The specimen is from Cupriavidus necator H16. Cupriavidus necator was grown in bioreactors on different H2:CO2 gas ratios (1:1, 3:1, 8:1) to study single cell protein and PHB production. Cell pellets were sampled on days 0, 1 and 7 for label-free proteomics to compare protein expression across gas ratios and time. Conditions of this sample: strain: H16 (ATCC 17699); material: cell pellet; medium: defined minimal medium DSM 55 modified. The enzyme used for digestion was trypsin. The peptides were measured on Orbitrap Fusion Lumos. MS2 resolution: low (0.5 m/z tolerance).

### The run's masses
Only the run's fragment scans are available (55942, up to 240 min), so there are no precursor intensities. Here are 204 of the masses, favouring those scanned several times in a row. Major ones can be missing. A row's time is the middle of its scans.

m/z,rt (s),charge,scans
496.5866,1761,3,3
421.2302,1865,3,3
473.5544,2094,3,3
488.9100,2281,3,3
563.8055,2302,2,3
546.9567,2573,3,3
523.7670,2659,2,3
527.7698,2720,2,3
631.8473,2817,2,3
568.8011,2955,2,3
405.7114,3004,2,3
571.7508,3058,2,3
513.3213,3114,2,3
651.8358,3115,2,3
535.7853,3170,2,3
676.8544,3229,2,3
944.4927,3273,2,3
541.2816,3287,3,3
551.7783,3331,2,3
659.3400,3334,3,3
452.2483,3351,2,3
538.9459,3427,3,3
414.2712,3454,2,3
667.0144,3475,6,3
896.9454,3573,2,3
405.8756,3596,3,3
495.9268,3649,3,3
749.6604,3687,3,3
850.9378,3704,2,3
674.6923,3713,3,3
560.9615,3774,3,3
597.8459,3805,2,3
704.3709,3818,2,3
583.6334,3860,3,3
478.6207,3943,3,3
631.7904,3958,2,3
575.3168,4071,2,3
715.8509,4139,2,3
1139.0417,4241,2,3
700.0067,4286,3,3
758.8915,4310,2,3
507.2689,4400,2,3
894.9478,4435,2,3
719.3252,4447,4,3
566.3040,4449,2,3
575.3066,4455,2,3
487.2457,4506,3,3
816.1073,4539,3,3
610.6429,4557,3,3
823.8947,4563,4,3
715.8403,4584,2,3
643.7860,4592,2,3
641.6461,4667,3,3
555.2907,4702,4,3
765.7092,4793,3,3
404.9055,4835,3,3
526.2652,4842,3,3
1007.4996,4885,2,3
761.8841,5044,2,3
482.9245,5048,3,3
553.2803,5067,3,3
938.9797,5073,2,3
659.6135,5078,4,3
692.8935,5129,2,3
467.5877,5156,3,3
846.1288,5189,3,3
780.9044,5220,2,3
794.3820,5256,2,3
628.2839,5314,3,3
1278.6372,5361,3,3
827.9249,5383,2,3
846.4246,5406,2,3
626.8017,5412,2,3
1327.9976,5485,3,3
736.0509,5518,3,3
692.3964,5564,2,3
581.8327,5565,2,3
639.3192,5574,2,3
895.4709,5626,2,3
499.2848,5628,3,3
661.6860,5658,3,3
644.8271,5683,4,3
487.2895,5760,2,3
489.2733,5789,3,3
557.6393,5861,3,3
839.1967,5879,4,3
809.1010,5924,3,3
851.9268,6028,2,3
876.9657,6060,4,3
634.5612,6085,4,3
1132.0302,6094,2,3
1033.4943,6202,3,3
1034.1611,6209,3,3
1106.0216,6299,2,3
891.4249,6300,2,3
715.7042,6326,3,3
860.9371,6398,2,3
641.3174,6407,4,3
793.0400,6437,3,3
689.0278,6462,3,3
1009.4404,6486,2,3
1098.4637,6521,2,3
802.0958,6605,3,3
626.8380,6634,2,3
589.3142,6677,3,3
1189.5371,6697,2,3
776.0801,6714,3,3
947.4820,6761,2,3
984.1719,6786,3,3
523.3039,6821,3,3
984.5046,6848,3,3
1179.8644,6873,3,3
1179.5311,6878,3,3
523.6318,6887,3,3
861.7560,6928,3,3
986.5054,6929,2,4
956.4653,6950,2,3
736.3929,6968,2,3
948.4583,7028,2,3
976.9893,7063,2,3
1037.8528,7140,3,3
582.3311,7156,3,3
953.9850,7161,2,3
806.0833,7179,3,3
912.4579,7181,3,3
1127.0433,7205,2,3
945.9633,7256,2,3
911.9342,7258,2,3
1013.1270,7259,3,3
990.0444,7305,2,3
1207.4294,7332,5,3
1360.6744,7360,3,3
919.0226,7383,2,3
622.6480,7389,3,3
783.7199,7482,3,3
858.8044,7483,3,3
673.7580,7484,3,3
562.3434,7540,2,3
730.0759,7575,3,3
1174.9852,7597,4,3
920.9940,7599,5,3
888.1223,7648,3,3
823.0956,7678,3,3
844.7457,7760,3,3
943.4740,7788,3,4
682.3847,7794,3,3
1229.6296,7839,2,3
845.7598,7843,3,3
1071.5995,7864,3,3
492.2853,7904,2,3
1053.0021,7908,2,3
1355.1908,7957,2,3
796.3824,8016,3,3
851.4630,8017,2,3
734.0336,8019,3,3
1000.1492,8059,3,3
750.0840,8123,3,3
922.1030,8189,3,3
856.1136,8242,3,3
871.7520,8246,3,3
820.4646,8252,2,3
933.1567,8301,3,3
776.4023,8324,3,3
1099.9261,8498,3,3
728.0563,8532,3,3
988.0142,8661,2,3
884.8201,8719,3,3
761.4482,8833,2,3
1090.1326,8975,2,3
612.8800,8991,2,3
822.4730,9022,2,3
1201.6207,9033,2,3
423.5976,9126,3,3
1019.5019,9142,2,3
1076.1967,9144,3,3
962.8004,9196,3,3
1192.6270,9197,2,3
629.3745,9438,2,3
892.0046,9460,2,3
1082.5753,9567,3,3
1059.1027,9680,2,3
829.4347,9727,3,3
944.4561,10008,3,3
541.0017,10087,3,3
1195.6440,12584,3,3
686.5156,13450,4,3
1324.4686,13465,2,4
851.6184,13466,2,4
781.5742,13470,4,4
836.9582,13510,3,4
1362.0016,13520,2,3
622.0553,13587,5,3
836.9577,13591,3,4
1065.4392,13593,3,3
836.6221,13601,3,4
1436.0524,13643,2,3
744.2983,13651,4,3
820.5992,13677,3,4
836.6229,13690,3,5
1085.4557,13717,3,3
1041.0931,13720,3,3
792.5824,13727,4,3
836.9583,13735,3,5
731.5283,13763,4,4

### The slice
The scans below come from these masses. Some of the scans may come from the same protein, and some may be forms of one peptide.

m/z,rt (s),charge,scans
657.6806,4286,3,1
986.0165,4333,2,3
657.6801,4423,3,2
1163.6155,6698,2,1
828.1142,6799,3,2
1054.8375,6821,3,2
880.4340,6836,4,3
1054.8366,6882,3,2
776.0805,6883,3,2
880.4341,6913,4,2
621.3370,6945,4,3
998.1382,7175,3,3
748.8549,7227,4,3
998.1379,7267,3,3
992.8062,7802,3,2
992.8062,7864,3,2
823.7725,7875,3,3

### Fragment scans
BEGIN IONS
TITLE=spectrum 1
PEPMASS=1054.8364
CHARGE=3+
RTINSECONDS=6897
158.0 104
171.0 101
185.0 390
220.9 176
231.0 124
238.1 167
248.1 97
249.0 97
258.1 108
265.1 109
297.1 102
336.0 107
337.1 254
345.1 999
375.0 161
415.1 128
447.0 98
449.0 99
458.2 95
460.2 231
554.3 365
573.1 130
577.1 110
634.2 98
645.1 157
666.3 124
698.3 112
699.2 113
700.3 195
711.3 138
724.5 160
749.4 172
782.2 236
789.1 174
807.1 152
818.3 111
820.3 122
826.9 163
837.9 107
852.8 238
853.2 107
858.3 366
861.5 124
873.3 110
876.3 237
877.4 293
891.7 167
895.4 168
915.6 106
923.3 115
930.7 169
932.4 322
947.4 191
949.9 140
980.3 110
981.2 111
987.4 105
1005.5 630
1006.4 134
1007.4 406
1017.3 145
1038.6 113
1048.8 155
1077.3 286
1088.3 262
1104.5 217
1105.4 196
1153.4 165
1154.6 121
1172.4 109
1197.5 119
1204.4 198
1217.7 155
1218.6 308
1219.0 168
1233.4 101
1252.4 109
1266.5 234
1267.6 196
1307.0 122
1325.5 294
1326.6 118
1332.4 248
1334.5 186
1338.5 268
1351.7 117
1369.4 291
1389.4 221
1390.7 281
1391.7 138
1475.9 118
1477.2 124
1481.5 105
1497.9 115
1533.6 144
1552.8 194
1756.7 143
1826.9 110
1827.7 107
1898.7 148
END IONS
Interpreted peaks: 345.1 [y3], 1005.5 [y9], 185.0 [a2], 858.3 [y8-H2O], 876.3 [y8], 1266.5 [b12], 460.2 [y4], 1104.5 [y10], 1267.6 [b12 isotope], 1552.8 [y14], 1048.8 [p-H2O+++], 1217.7 [y11 or b23++], 711.3 [y7-H2O], 1006.4 [y9 isotope], 573.1 [y5], 1475.9 [y28++], 698.3 [b7], 987.4 [y9-H2O], 248.1 [y2]
Best hit: VIEGKGNYGYNAASGEYGDLVEM[+15.9949]GVLDPTK - confident
Source protein: Chaperonin GroEL (groEL, Q0KDR7)

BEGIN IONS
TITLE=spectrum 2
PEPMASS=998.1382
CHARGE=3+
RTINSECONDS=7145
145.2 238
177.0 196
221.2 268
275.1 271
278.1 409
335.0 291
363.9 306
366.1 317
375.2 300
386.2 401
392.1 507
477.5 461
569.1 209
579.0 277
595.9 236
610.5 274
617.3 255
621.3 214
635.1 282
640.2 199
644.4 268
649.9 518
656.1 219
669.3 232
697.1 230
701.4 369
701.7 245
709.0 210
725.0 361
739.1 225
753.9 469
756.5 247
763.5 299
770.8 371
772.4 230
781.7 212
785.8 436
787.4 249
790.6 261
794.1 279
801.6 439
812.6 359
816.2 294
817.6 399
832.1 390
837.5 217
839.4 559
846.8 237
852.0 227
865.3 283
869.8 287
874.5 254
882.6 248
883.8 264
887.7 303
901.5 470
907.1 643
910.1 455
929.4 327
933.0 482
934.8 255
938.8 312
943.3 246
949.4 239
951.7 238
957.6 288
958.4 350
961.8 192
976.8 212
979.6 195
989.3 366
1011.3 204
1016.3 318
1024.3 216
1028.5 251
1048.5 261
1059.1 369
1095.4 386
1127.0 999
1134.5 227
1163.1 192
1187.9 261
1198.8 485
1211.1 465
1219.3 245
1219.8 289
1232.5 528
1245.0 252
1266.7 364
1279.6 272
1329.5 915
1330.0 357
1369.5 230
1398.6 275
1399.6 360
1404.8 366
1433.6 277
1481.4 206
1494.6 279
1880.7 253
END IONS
Interpreted peaks: 1127.0 [y21++], 1329.5 [y25++], 1232.5 [y11], 392.1 [b4], 701.4 [y6], 929.4 [y8], 375.2 [y3], 816.2 [b16++ or y7], 335.0 [b3], 1219.8 [y23++], 1048.5 [y19++], 1028.5 [y9], 787.4 [y14++], 669.3 [b6]
Best hit: GNYGYNAASGEYGDLVEM[+15.9949]GVLDPTKVTR - fairly confident
Source protein: Chaperonin GroEL (groEL, Q0KDR7)

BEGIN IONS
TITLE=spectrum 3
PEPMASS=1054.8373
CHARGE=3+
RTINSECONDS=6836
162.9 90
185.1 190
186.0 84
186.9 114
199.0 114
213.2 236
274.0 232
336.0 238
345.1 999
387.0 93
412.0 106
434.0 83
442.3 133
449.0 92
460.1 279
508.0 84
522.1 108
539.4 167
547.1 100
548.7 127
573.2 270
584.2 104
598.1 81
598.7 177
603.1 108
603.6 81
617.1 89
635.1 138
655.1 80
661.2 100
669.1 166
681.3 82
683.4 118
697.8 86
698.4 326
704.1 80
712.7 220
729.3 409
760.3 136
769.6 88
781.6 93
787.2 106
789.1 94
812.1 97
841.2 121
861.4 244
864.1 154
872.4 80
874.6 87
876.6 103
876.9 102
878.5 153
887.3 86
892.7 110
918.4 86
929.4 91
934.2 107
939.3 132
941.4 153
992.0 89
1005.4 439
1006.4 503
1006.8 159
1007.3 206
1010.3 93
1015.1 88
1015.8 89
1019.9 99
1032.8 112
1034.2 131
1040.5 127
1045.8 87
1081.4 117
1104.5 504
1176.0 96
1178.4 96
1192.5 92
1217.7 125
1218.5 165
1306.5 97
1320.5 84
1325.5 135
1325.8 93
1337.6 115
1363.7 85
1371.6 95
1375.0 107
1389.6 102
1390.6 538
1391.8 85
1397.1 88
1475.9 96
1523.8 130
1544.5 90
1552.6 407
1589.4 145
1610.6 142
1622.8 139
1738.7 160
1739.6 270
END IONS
Same precursor as scan 1. Recurring here: scan 1's b7, y3, y4, y5, y9, y10, y14 and y28++.
Interpreted peaks: 345.1 [y3], 1104.5 [y10], 1005.4 [y9], 729.3 [y7], 1552.6 [y14], 698.4 [b7], 460.1 [y4], 573.2 [y5], 861.4 [b8], 213.2 [b2], 185.1 [a2], 1738.7 [y16], 941.4 [y27+++], 1610.6 [b16], 1217.7 [b23++ or y11], 1081.4 [b10], 1337.6 [b13], 584.2 [b6], 1389.6 [y13], 1475.9 [y28++], 1371.6 [y13-H2O], 887.3 [b17++], 918.4 [b9], 1320.5 [b13-NH3], 681.3 [b7-NH3]
Best hit: VIEGKGNYGYNAASGEYGDLVEM[+15.9949]GVLDPTK - confident
Source protein: Chaperonin GroEL (groEL, Q0KDR7)

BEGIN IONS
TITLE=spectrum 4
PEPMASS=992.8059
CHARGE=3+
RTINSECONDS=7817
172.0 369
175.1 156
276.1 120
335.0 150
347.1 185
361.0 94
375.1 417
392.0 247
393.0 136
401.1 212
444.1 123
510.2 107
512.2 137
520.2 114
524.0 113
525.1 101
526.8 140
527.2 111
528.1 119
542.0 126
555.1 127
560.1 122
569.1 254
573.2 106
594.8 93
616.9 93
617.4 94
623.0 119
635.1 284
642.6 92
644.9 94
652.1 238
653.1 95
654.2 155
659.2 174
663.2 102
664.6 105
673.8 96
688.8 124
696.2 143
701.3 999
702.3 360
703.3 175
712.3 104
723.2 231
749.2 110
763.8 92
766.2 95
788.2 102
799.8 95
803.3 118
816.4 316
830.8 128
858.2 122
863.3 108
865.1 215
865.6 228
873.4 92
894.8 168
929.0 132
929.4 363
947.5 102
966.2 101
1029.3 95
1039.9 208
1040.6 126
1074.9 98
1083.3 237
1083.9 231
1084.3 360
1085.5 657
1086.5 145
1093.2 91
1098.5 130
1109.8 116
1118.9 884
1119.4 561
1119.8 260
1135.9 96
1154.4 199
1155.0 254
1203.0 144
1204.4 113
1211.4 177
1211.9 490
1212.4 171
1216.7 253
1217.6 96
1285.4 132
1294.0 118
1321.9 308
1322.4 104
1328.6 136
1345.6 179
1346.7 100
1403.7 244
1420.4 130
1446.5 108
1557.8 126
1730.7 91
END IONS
Relative to scan 2, this peptide measures about 16.00 Da lighter. Recurring here: that scan's b3, b4, y3, y6 and y8. Moved by the same mass, divided by the ion's charge: scan 2's y11 to 1216.7, y21++ to 1118.9, y23++ to 1211.9, y25++ to 1321.9.
Interpreted peaks: 701.3 [y6], 1118.9 [y21++], 1085.5 [y10], 1211.9 [y23++], 375.1 [y3], 172.0 [b2], 929.4 [y8], 702.3 [y6 isotope], 1084.3 [b11], 816.4 [y7], 1321.9 [y25++], 1216.7 [y11], 392.0 [b4], 652.1 [b6-NH3], 1083.3 [y20++], 865.6 [y16++], 1039.9 [y19++], 1154.4 [y22++], 1345.6 [y12], 175.1 [y1], 335.0 [b3], 1086.5 [y10 isotope], 1328.6 [y12-NH3], 555.1 [b5], 1557.8 [y14], 276.1 [y2], 520.2 [y14+++], 1346.7 [y12 isotope], 1217.6 [y11 isotope], 653.1 [b6-NH3 isotope]
Best hit: GNYGYNAASGEYGDLVEMGVLDPTKVTR - confident
Source protein: Chaperonin GroEL (groEL, Q0KDR7)

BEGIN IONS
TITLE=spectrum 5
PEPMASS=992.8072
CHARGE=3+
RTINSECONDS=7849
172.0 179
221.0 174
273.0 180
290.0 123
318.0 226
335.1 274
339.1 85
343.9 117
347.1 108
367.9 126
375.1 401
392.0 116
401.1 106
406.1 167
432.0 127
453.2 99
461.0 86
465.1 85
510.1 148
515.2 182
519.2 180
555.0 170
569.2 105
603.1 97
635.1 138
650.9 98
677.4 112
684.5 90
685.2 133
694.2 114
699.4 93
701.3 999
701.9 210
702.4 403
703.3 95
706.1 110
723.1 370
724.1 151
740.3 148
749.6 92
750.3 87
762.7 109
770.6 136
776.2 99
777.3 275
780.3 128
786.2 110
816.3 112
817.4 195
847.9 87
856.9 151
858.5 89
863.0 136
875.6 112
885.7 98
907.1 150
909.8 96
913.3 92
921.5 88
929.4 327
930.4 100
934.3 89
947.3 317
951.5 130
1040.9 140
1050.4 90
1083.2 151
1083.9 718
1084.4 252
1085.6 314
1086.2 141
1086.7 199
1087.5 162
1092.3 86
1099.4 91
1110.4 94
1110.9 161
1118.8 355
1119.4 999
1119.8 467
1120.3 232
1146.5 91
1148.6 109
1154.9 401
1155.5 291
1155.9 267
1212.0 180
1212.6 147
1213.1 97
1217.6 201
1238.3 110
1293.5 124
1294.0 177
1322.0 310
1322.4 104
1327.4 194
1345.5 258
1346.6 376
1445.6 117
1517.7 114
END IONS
Same precursor as scan 4. Recurring here: that scan's y3, y6, y8, y10, y12, y21++, y23++ and y25++.
Interpreted peaks: 701.3 [y6], 1119.4 [y21++], 1083.9 [y20++], 375.1 [y3], 1154.9 [y22++], 929.4 [y8], 947.3 [y17++], 1085.6 [y10], 1322.0 [y25++], 335.1 [b3], 1345.5 [y12], 1084.4 [b11], 318.0 [b3-NH3], 1212.0 [y23++], 172.0 [b2], 740.3 [b7], 392.0 [b4], 816.3 [y7 or b16++], 930.4 [y8 isotope]
Best hit: GNYGYNAASGEYGDLVEMGVLDPTKVTR - confident
Source protein: Chaperonin GroEL (groEL, Q0KDR7)

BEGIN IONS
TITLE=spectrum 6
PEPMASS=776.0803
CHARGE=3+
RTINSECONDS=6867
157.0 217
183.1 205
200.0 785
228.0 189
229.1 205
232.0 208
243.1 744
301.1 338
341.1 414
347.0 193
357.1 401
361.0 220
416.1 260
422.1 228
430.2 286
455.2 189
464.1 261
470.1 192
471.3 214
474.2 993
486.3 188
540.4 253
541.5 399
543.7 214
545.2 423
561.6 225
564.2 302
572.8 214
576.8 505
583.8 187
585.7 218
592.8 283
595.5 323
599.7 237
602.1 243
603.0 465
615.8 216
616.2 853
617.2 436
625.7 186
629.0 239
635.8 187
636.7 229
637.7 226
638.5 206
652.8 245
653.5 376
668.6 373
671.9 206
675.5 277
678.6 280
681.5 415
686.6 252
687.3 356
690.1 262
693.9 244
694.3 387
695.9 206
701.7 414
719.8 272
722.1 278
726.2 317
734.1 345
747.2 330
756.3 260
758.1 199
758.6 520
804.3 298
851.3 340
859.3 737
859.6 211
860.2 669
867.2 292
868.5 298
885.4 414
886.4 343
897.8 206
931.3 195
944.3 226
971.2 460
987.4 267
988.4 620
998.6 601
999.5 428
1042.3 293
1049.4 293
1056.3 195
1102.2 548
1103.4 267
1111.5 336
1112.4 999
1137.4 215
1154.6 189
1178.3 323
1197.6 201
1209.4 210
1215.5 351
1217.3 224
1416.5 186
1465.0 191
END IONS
Interpreted peaks: 474.2 [y4], 616.2 [y6], 243.1 [b2], 859.3 [y9], 998.6 [b9], 617.2 [y6 isotope], 999.5 [b9 isotope], 545.2 [y5], 885.4 [b8], 687.3 [y7], 1215.5 [y13], 1111.5 [b10], 430.2 [y9++], 987.4 [y11], 361.0 [y3], 232.0 [y2], 1197.6 [y13-H2O]
Best hit: IEIGKENTIIIDGAGDAAAIEGR - confident
Source protein: Chaperonin GroEL (groEL, Q0KDR7)

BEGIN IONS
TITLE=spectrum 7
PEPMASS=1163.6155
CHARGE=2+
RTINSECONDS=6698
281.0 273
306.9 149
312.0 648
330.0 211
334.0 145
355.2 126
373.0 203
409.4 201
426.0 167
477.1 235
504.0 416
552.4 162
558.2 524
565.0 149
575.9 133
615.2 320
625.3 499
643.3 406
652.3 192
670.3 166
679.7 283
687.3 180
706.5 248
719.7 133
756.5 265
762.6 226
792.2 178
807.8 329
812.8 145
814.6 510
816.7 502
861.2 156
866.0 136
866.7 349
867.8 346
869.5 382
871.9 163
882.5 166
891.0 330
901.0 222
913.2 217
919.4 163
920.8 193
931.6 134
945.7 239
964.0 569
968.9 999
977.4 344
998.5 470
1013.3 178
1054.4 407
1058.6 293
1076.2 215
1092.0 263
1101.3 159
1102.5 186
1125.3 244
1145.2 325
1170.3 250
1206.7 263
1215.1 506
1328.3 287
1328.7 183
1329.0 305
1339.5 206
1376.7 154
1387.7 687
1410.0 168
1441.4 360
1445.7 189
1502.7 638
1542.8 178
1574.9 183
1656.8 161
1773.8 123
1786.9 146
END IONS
Interpreted peaks: 998.5 [b9], 1441.4 [y15], 756.5 [a7], 1206.7 [b11-H2O], 652.3 [b6-H2O], 1102.5 [y12], 1328.7 [y14], 687.3 [y7], 1542.8 [y16], 670.3 [b6], 1656.8 [y17]
Best hit: IEIGKENTIIIDGAGDAAAIEGR - fairly confident
Source protein: Chaperonin GroEL (groEL, Q0KDR7)

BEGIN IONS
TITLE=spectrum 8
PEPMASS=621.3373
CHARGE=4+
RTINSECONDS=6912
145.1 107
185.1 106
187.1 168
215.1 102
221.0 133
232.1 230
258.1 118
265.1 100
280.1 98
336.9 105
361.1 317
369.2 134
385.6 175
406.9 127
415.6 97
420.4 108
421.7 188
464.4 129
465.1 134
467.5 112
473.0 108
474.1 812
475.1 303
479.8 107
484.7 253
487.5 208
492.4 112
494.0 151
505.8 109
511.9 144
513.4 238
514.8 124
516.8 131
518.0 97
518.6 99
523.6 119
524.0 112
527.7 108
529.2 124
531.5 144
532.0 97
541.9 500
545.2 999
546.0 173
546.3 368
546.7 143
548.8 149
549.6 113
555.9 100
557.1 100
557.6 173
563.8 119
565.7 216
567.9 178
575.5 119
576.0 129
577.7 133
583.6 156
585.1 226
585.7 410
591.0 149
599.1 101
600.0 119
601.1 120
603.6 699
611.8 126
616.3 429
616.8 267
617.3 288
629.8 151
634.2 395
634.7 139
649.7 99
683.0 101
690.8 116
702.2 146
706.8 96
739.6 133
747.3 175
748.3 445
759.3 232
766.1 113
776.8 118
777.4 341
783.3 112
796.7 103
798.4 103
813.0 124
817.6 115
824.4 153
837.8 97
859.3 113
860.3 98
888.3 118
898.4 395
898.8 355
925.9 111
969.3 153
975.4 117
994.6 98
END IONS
Relative to scan 6, the neutral mass is about 156.10 Da heavier. Shared peaks include that scan's y2, y3, y4, y5 and y6.
Interpreted peaks: 545.2 [y5], 474.1 [y4], 541.9 [b15+++], 748.3 [b13++], 616.3 [y6], 634.2 [b11++], 898.4 [b17++], 777.4 [b14++], 361.1 [y3], 475.1 [y4 isotope], 232.1 [y2], 577.7 [b10++], 215.1 [y2-NH3]
Best hit: RIEIGKENTIIIDGAGDAAAIEGR - confident
Source protein: Chaperonin GroEL (groEL, Q0KDR7)

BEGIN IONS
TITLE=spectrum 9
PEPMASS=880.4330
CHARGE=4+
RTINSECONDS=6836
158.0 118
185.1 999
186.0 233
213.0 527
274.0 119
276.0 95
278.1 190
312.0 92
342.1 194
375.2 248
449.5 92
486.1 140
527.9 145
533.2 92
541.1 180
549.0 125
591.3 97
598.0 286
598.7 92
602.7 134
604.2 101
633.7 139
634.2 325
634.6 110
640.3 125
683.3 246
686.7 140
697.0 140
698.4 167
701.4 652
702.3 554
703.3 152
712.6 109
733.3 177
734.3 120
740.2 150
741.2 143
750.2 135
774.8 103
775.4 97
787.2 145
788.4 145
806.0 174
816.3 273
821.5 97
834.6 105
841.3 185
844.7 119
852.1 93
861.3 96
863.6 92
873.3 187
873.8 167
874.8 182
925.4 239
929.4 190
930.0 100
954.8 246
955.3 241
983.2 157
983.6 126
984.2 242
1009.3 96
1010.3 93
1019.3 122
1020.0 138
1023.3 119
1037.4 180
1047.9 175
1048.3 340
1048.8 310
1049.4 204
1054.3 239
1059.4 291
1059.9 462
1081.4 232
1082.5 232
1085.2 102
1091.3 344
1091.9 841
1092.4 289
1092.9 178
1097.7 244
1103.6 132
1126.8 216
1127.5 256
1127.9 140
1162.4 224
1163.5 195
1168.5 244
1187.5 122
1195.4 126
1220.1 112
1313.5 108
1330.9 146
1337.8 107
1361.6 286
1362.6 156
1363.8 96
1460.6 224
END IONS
Relative to scan 3, this peptide measures about 356.21 Da heavier. The peaks in common include scan 3's b2, b7, b8 and b10. Moved by the same mass: that scan's y3 to 701.4 (y6 here), y4 to 816.3 (y7 here), y5 to 929.4 (y8 here), y9 to 1361.6 (y12 here), y10 to 1460.6 (y13 here).
Interpreted peaks: 185.1 [a2], 1091.9 [y20++], 701.4 [y6], 213.0 [b2], 1059.9 [y30+++], 1048.3 [y19++], 634.2 [b12++], 1048.8 [b30+++], 1361.6 [y12], 816.3 [y7], 375.2 [y3], 954.8 [y17++], 1081.4 [b10], 1460.6 [y13], 1162.4 [y22++], 342.1 [b3], 929.4 [y8], 873.3 [y16++], 806.0 [b16++], 698.4 [b7], 1362.6 [y12 isotope], 1195.4 [b11], 158.0 [y1-NH3], 604.2 [y5], 861.3 [b8], 276.0 [y2]
Best hit: VIEGKGNYGYNAASGEYGDLVEM[+15.9949]GVLDPTKVTR - confident
Source protein: Chaperonin GroEL (groEL, Q0KDR7)

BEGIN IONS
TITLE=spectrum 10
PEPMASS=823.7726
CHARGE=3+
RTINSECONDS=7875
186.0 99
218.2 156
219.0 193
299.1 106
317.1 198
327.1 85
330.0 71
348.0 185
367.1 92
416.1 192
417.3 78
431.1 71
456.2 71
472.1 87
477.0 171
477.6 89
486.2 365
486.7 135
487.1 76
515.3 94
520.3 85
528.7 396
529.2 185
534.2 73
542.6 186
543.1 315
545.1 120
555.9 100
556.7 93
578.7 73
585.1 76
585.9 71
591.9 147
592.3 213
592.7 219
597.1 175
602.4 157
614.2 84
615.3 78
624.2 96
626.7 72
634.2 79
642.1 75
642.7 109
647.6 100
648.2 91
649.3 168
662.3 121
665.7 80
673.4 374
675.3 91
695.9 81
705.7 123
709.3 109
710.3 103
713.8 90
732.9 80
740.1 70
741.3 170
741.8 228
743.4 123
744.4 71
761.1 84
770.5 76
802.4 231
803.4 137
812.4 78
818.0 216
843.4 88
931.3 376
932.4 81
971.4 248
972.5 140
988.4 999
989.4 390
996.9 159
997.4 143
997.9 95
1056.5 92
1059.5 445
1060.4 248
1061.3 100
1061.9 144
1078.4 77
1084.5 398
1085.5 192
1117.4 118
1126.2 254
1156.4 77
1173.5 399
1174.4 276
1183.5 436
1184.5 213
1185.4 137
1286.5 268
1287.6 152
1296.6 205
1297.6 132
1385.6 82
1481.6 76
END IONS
Interpreted peaks: 988.4 [y10], 1059.5 [y11], 1183.5 [b10], 1173.5 [y12], 1084.5 [b9], 989.4 [y10 isotope], 931.3 [y9], 673.4 [y7], 486.2 [b8++], 543.1 [b9++], 1174.4 [y12 isotope], 1286.5 [y13], 1126.2 [y21++], 1060.4 [y11 isotope], 971.4 [b8], 802.4 [y8], 741.8 [b13++], 592.3 [b10++], 1184.5 [b10 isotope], 1296.6 [b11], 317.1 [y3], 219.0 [b2], 1085.5 [b9 isotope], 416.1 [y4], 348.0 [b3], 477.0 [b4], 649.3 [b11++], 996.9 [y19++], 602.4 [y6], 1287.6 [y13 isotope], 972.5 [b8 isotope], 803.4 [y8 isotope], 1297.6 [b11 isotope], 705.7 [b12++], 299.1 [y3-H2O], 515.3 [y5], 843.4 [b7], 1385.6 [y14], 932.4 [y9 isotope], 1156.4 [y12-NH3], 330.0 [b3-H2O]
Best hit: AM[+15.9949]EEPLRQIVLNAGEEASVVVAK - confident
Source protein: Chaperonin GroEL (groEL, Q0KDR7)

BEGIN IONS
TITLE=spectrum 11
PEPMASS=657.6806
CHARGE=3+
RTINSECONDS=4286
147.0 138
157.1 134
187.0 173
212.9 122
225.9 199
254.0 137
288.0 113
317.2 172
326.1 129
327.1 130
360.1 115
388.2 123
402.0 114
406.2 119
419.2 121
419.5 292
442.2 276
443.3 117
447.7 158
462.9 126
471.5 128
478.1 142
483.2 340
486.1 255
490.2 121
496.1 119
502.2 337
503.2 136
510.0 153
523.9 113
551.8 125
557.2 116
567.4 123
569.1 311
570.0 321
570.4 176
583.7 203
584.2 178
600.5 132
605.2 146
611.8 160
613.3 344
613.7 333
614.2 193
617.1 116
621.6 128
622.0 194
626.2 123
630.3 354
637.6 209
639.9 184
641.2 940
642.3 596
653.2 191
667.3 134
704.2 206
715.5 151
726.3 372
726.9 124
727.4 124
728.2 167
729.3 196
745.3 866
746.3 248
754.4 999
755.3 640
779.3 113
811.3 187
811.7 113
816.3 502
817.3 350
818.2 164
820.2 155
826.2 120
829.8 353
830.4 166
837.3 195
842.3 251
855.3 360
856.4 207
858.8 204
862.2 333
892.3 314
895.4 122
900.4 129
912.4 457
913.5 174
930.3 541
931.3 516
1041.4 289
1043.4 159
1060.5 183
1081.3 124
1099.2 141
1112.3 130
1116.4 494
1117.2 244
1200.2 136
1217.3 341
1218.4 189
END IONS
Interpreted peaks: 754.4 [b8], 641.2 [b7], 745.3 [y7], 930.3 [y9], 816.3 [y8], 1116.4 [y11], 912.4 [b10], 726.3 [b15-H2O++ or a8], 855.3 [b9], 630.3 [y6], 1217.3 [y12], 483.2 [b5], 502.2 [y5], 613.7 [b13++], 570.0 [b6], 1041.4 [b11], 746.3 [y7 isotope], 837.3 [b9-H2O or y17++], 1218.4 [y12 isotope], 913.5 [b10 isotope], 317.2 [y3], 728.2 [y7-NH3], 147.0 [y1], 503.2 [y5 isotope], 388.2 [y4]
Best hit: ARAAISALTGENADQNAGIK - confident
Source protein: Chaperonin GroEL (groEL, Q0KDR7)

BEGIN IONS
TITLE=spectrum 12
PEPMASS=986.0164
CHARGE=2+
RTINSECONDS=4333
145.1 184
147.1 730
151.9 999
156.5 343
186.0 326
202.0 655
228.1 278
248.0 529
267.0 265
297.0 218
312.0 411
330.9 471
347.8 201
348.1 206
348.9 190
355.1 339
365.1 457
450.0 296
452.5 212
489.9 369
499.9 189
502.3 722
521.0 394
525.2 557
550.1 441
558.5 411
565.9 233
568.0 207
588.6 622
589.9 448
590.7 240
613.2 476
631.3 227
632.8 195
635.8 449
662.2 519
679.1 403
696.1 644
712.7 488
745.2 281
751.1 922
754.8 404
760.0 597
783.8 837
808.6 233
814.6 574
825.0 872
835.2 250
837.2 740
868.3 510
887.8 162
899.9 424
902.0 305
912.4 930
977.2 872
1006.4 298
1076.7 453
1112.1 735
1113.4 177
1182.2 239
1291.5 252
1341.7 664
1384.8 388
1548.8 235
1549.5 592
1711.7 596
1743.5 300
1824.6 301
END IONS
Interpreted peaks: 977.2 [p-H2O++], 837.2 [y17++], 147.1 [y1], 502.3 [y5], 1341.7 [b14], 745.2 [y7 or y15++], 228.1 [b2]
Best hit: ARAAISALTGENADQNAGIK - confident
Source protein: Chaperonin GroEL (groEL, Q0KDR7)

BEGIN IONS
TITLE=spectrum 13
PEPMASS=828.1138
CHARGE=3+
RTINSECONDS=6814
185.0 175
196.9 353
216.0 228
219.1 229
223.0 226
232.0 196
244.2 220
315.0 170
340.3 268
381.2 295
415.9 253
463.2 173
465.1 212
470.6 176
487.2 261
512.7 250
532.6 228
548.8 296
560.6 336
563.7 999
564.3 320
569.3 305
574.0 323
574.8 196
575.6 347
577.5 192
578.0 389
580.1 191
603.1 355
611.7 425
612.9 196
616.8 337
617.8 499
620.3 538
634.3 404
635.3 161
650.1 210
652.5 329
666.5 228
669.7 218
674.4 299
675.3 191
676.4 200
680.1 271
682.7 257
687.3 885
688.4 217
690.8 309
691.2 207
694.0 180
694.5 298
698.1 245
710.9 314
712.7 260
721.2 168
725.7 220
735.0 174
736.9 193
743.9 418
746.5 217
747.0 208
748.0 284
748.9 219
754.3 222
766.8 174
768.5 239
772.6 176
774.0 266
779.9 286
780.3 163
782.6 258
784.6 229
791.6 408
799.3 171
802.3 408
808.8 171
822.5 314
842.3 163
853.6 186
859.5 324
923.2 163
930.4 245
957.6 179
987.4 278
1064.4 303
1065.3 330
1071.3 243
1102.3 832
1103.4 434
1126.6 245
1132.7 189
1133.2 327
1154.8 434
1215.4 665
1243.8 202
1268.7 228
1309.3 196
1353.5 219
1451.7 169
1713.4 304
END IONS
The same neutral mass as scan 8, at another charge, but 2 min earlier. The peaks in common include scan 8's b10++, b11++ and y2.
Interpreted peaks: 687.3 [y7], 1102.3 [y12], 1215.4 [y13], 1103.4 [y12 isotope], 1154.8 [b23++], 802.3 [y8], 634.3 [b11++], 578.0 [b10++], 859.5 [y9], 690.8 [b12++], 569.3 [b5], 381.2 [b3-H2O], 987.4 [y11], 930.4 [y10], 1126.6 [a10 or b22++], 688.4 [y7 isotope], 232.0 [y2], 957.6 [y19++], 470.6 [b8++], 721.2 [y15++], 842.3 [y9-NH3]
Best hit: RIEIGKENTIIIDGAGDAAAIEGR - confident
Source protein: Chaperonin GroEL (groEL, Q0KDR7)

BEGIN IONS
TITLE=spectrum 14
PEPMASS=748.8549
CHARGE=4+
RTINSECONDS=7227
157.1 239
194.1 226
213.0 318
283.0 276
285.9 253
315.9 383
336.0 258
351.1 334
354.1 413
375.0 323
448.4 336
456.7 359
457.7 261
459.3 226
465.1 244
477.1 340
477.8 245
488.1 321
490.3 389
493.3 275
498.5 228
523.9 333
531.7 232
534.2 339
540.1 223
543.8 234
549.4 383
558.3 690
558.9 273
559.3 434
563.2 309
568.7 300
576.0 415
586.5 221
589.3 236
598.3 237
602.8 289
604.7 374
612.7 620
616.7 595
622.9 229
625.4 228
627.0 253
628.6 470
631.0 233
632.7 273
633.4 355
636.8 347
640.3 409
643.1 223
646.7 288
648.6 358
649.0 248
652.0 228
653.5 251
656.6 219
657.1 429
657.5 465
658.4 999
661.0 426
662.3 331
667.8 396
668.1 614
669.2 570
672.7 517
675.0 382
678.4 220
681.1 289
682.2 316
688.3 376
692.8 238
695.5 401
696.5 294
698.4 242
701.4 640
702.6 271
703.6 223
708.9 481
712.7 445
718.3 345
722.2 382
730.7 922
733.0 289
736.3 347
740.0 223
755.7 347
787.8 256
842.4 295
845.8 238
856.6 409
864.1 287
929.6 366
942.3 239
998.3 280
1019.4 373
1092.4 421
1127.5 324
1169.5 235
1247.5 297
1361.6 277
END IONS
Same neutral mass as scan 2, at another charge. Shared peaks include that scan's y6, y8, y14++ and y21++.
Interpreted peaks: 701.4 [y6], 1019.4 [y18++], 929.6 [y8], 1127.5 [y21++], 1247.5 [b12], 1361.6 [y12], 787.8 [y14++], 157.1 [y1-H2O]
Best hit: GNYGYNAASGEYGDLVEM[+15.9949]GVLDPTKVTR - confident
Source protein: Chaperonin GroEL (groEL, Q0KDR7)

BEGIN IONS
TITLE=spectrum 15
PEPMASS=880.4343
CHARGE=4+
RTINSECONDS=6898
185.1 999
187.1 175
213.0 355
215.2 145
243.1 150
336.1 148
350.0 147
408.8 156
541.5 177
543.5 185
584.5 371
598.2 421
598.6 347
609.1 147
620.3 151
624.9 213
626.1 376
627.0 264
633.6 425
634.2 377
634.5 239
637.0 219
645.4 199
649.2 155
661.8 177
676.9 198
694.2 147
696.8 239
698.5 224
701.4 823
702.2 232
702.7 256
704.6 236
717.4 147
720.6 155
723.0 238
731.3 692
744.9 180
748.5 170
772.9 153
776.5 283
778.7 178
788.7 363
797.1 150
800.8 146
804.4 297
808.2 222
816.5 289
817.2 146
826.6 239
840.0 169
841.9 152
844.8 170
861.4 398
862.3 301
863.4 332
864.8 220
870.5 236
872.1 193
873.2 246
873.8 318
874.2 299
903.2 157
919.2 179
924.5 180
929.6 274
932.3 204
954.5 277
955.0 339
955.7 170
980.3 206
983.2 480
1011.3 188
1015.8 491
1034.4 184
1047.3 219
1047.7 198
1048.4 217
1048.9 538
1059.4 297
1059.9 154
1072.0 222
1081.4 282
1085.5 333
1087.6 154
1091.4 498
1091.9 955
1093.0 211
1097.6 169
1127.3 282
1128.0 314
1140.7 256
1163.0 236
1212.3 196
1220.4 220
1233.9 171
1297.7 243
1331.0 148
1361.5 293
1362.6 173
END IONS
Same precursor as scan 9. The peaks in common include that scan's b10, b30+++, y6, y7, y8, y12, y17++ and y20++.
Interpreted peaks: 185.1 [a2], 1091.9 [y20++], 701.4 [y6], 1048.9 [b30+++], 633.6 [b12++], 598.2 [b11++], 861.4 [b8], 213.0 [b2], 955.0 [y17++], 1085.5 [y10], 873.8 [y16++], 1361.5 [y12], 816.5 [y7], 1081.4 [b10], 1127.3 [y21++], 929.6 [y8], 702.2 [y6 isotope], 698.5 [b7], 543.5 [y10++], 1362.6 [y12 isotope]
Best hit: VIEGKGNYGYNAASGEYGDLVEM[+15.9949]GVLDPTKVTR - confident
Source protein: Chaperonin GroEL (groEL, Q0KDR7)

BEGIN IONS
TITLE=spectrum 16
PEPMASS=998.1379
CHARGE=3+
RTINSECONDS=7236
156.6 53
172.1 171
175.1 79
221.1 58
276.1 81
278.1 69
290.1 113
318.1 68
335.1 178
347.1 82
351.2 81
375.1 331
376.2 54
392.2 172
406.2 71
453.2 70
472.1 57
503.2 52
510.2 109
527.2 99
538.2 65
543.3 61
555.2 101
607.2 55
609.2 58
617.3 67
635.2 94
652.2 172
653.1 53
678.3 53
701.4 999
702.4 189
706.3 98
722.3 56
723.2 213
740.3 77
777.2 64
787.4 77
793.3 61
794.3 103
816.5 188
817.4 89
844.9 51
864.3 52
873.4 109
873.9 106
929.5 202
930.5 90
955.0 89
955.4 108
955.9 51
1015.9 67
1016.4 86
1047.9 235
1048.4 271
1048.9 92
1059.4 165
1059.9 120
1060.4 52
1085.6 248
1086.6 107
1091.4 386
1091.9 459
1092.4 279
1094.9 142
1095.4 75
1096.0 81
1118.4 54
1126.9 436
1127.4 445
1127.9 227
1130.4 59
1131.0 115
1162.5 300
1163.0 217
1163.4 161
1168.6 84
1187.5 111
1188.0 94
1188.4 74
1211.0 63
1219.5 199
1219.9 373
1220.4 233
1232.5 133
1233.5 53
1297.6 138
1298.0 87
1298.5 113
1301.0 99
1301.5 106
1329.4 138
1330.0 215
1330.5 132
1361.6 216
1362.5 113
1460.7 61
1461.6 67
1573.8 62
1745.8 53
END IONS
The same precursor as scan 2, but 2 min later. The peaks in common include scan 2's y6, y8, y11, y14++, y19++, y21++, y23++ and y25++.
Interpreted peaks: 701.4 [y6], 1091.9 [y20++], 1127.4 [y21++], 1219.9 [y23++], 375.1 [y3], 1162.5 [y22++], 1048.4 [y19++], 1085.6 [y10], 1361.6 [y12], 1330.0 [y25++], 723.2 [b7-NH3], 929.5 [y8], 702.4 [y6 isotope], 816.5 [y7 or b16++], 335.1 [b3], 392.2 [b4], 652.2 [b6-NH3], 172.1 [b2], 1232.5 [y11], 1362.5 [y12 isotope], 873.4 [y16++], 1086.6 [y10 isotope], 1301.5 [y24++ or b25-NH3++], 794.3 [b8-NH3], 555.2 [b5], 527.2 [a5], 930.5 [y8 isotope], 955.0 [y17++], 276.1 [y2], 351.2 [y6++], 175.1 [y1], 740.3 [b7], 787.4 [y14++], 406.2 [b8++], 278.1 [b5++], 318.1 [b3-NH3], 1461.6 [y13 isotope], 538.2 [b5-NH3], 1573.8 [y14], 793.3 [b8-H2O], 543.3 [y10++], 1460.7 [y13], 376.2 [y3 isotope], 1233.5 [y11 isotope], 653.1 [b6-NH3 isotope], 1745.8 [y16], 503.2 [y4], 844.9 [y15++]
Best hit: GNYGYNAASGEYGDLVEM[+15.9949]GVLDPTKVTR - confident
Source protein: Chaperonin GroEL (groEL, Q0KDR7)

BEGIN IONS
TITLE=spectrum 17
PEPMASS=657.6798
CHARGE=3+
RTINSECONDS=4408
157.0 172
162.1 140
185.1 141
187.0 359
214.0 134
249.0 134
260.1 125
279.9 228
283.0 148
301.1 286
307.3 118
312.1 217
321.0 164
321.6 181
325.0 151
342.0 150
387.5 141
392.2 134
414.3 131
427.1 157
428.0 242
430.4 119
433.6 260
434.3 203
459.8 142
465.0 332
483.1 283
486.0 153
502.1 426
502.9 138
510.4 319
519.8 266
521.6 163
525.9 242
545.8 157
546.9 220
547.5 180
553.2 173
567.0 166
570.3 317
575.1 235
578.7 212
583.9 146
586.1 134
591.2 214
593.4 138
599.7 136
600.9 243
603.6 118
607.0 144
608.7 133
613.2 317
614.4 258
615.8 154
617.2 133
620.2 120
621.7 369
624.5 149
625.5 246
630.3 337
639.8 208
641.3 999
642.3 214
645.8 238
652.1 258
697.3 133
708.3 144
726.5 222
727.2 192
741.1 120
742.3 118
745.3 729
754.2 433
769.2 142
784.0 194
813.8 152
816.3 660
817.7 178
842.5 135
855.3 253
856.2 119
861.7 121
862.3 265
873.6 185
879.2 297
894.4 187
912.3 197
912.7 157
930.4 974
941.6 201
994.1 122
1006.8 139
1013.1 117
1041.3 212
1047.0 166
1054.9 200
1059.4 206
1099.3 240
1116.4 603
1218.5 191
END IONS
Same precursor as scan 11, but 2 min later. Shared peaks include scan 11's b7, b8, y5, y6, y7, y8, y9 and y11.
Interpreted peaks: 641.3 [b7], 930.4 [y9], 745.3 [y7], 816.3 [y8], 1116.4 [y11], 754.2 [b8], 502.1 [y5], 630.3 [y6], 570.3 [b6], 642.3 [b7 isotope], 1059.4 [y10], 727.2 [y7-H2O], 894.4 [b10-H2O], 260.1 [y2]
Best hit: ARAAISALTGENADQNAGIK - confident
Source protein: Chaperonin GroEL (groEL, Q0KDR7)

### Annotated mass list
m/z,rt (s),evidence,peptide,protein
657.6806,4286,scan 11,ARAAISALTGENADQNAGIK,groEL
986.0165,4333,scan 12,ARAAISALTGENADQNAGIK,groEL
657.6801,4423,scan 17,ARAAISALTGENADQNAGIK,groEL
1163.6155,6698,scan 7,IEIGKENTIIIDGAGDAAAIEGR,groEL
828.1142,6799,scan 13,RIEIGKENTIIIDGAGDAAAIEGR,groEL
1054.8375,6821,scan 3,VIEGKGNYGYNAASGEYGDLVEM[+15.9949]GVLDPTK,groEL
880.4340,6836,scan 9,VIEGKGNYGYNAASGEYGDLVEM[+15.9949]GVLDPTKVTR,groEL
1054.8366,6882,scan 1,VIEGKGNYGYNAASGEYGDLVEM[+15.9949]GVLDPTK,groEL
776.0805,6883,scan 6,IEIGKENTIIIDGAGDAAAIEGR,groEL
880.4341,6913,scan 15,VIEGKGNYGYNAASGEYGDLVEM[+15.9949]GVLDPTKVTR,groEL
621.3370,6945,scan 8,RIEIGKENTIIIDGAGDAAAIEGR,groEL
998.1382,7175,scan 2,GNYGYNAASGEYGDLVEM[+15.9949]GVLDPTKVTR,groEL
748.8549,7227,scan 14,GNYGYNAASGEYGDLVEM[+15.9949]GVLDPTKVTR,groEL
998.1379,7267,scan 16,GNYGYNAASGEYGDLVEM[+15.9949]GVLDPTKVTR,groEL
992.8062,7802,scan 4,GNYGYNAASGEYGDLVEMGVLDPTKVTR,groEL
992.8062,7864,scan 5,GNYGYNAASGEYGDLVEMGVLDPTKVTR,groEL
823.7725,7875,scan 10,AM[+15.9949]EEPLRQIVLNAGEEASVVVAK,groEL

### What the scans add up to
- Scans 1, 2, 3, 4, 5, 6, 7, 8, 9, 10, 11, 12, 13, 14, 15, 16 and 17: 7 peptides of Chaperonin GroEL (groEL, Q0KDR7). These scans cover residues 322-345, 422-441 and 446-501 of its 547 residues.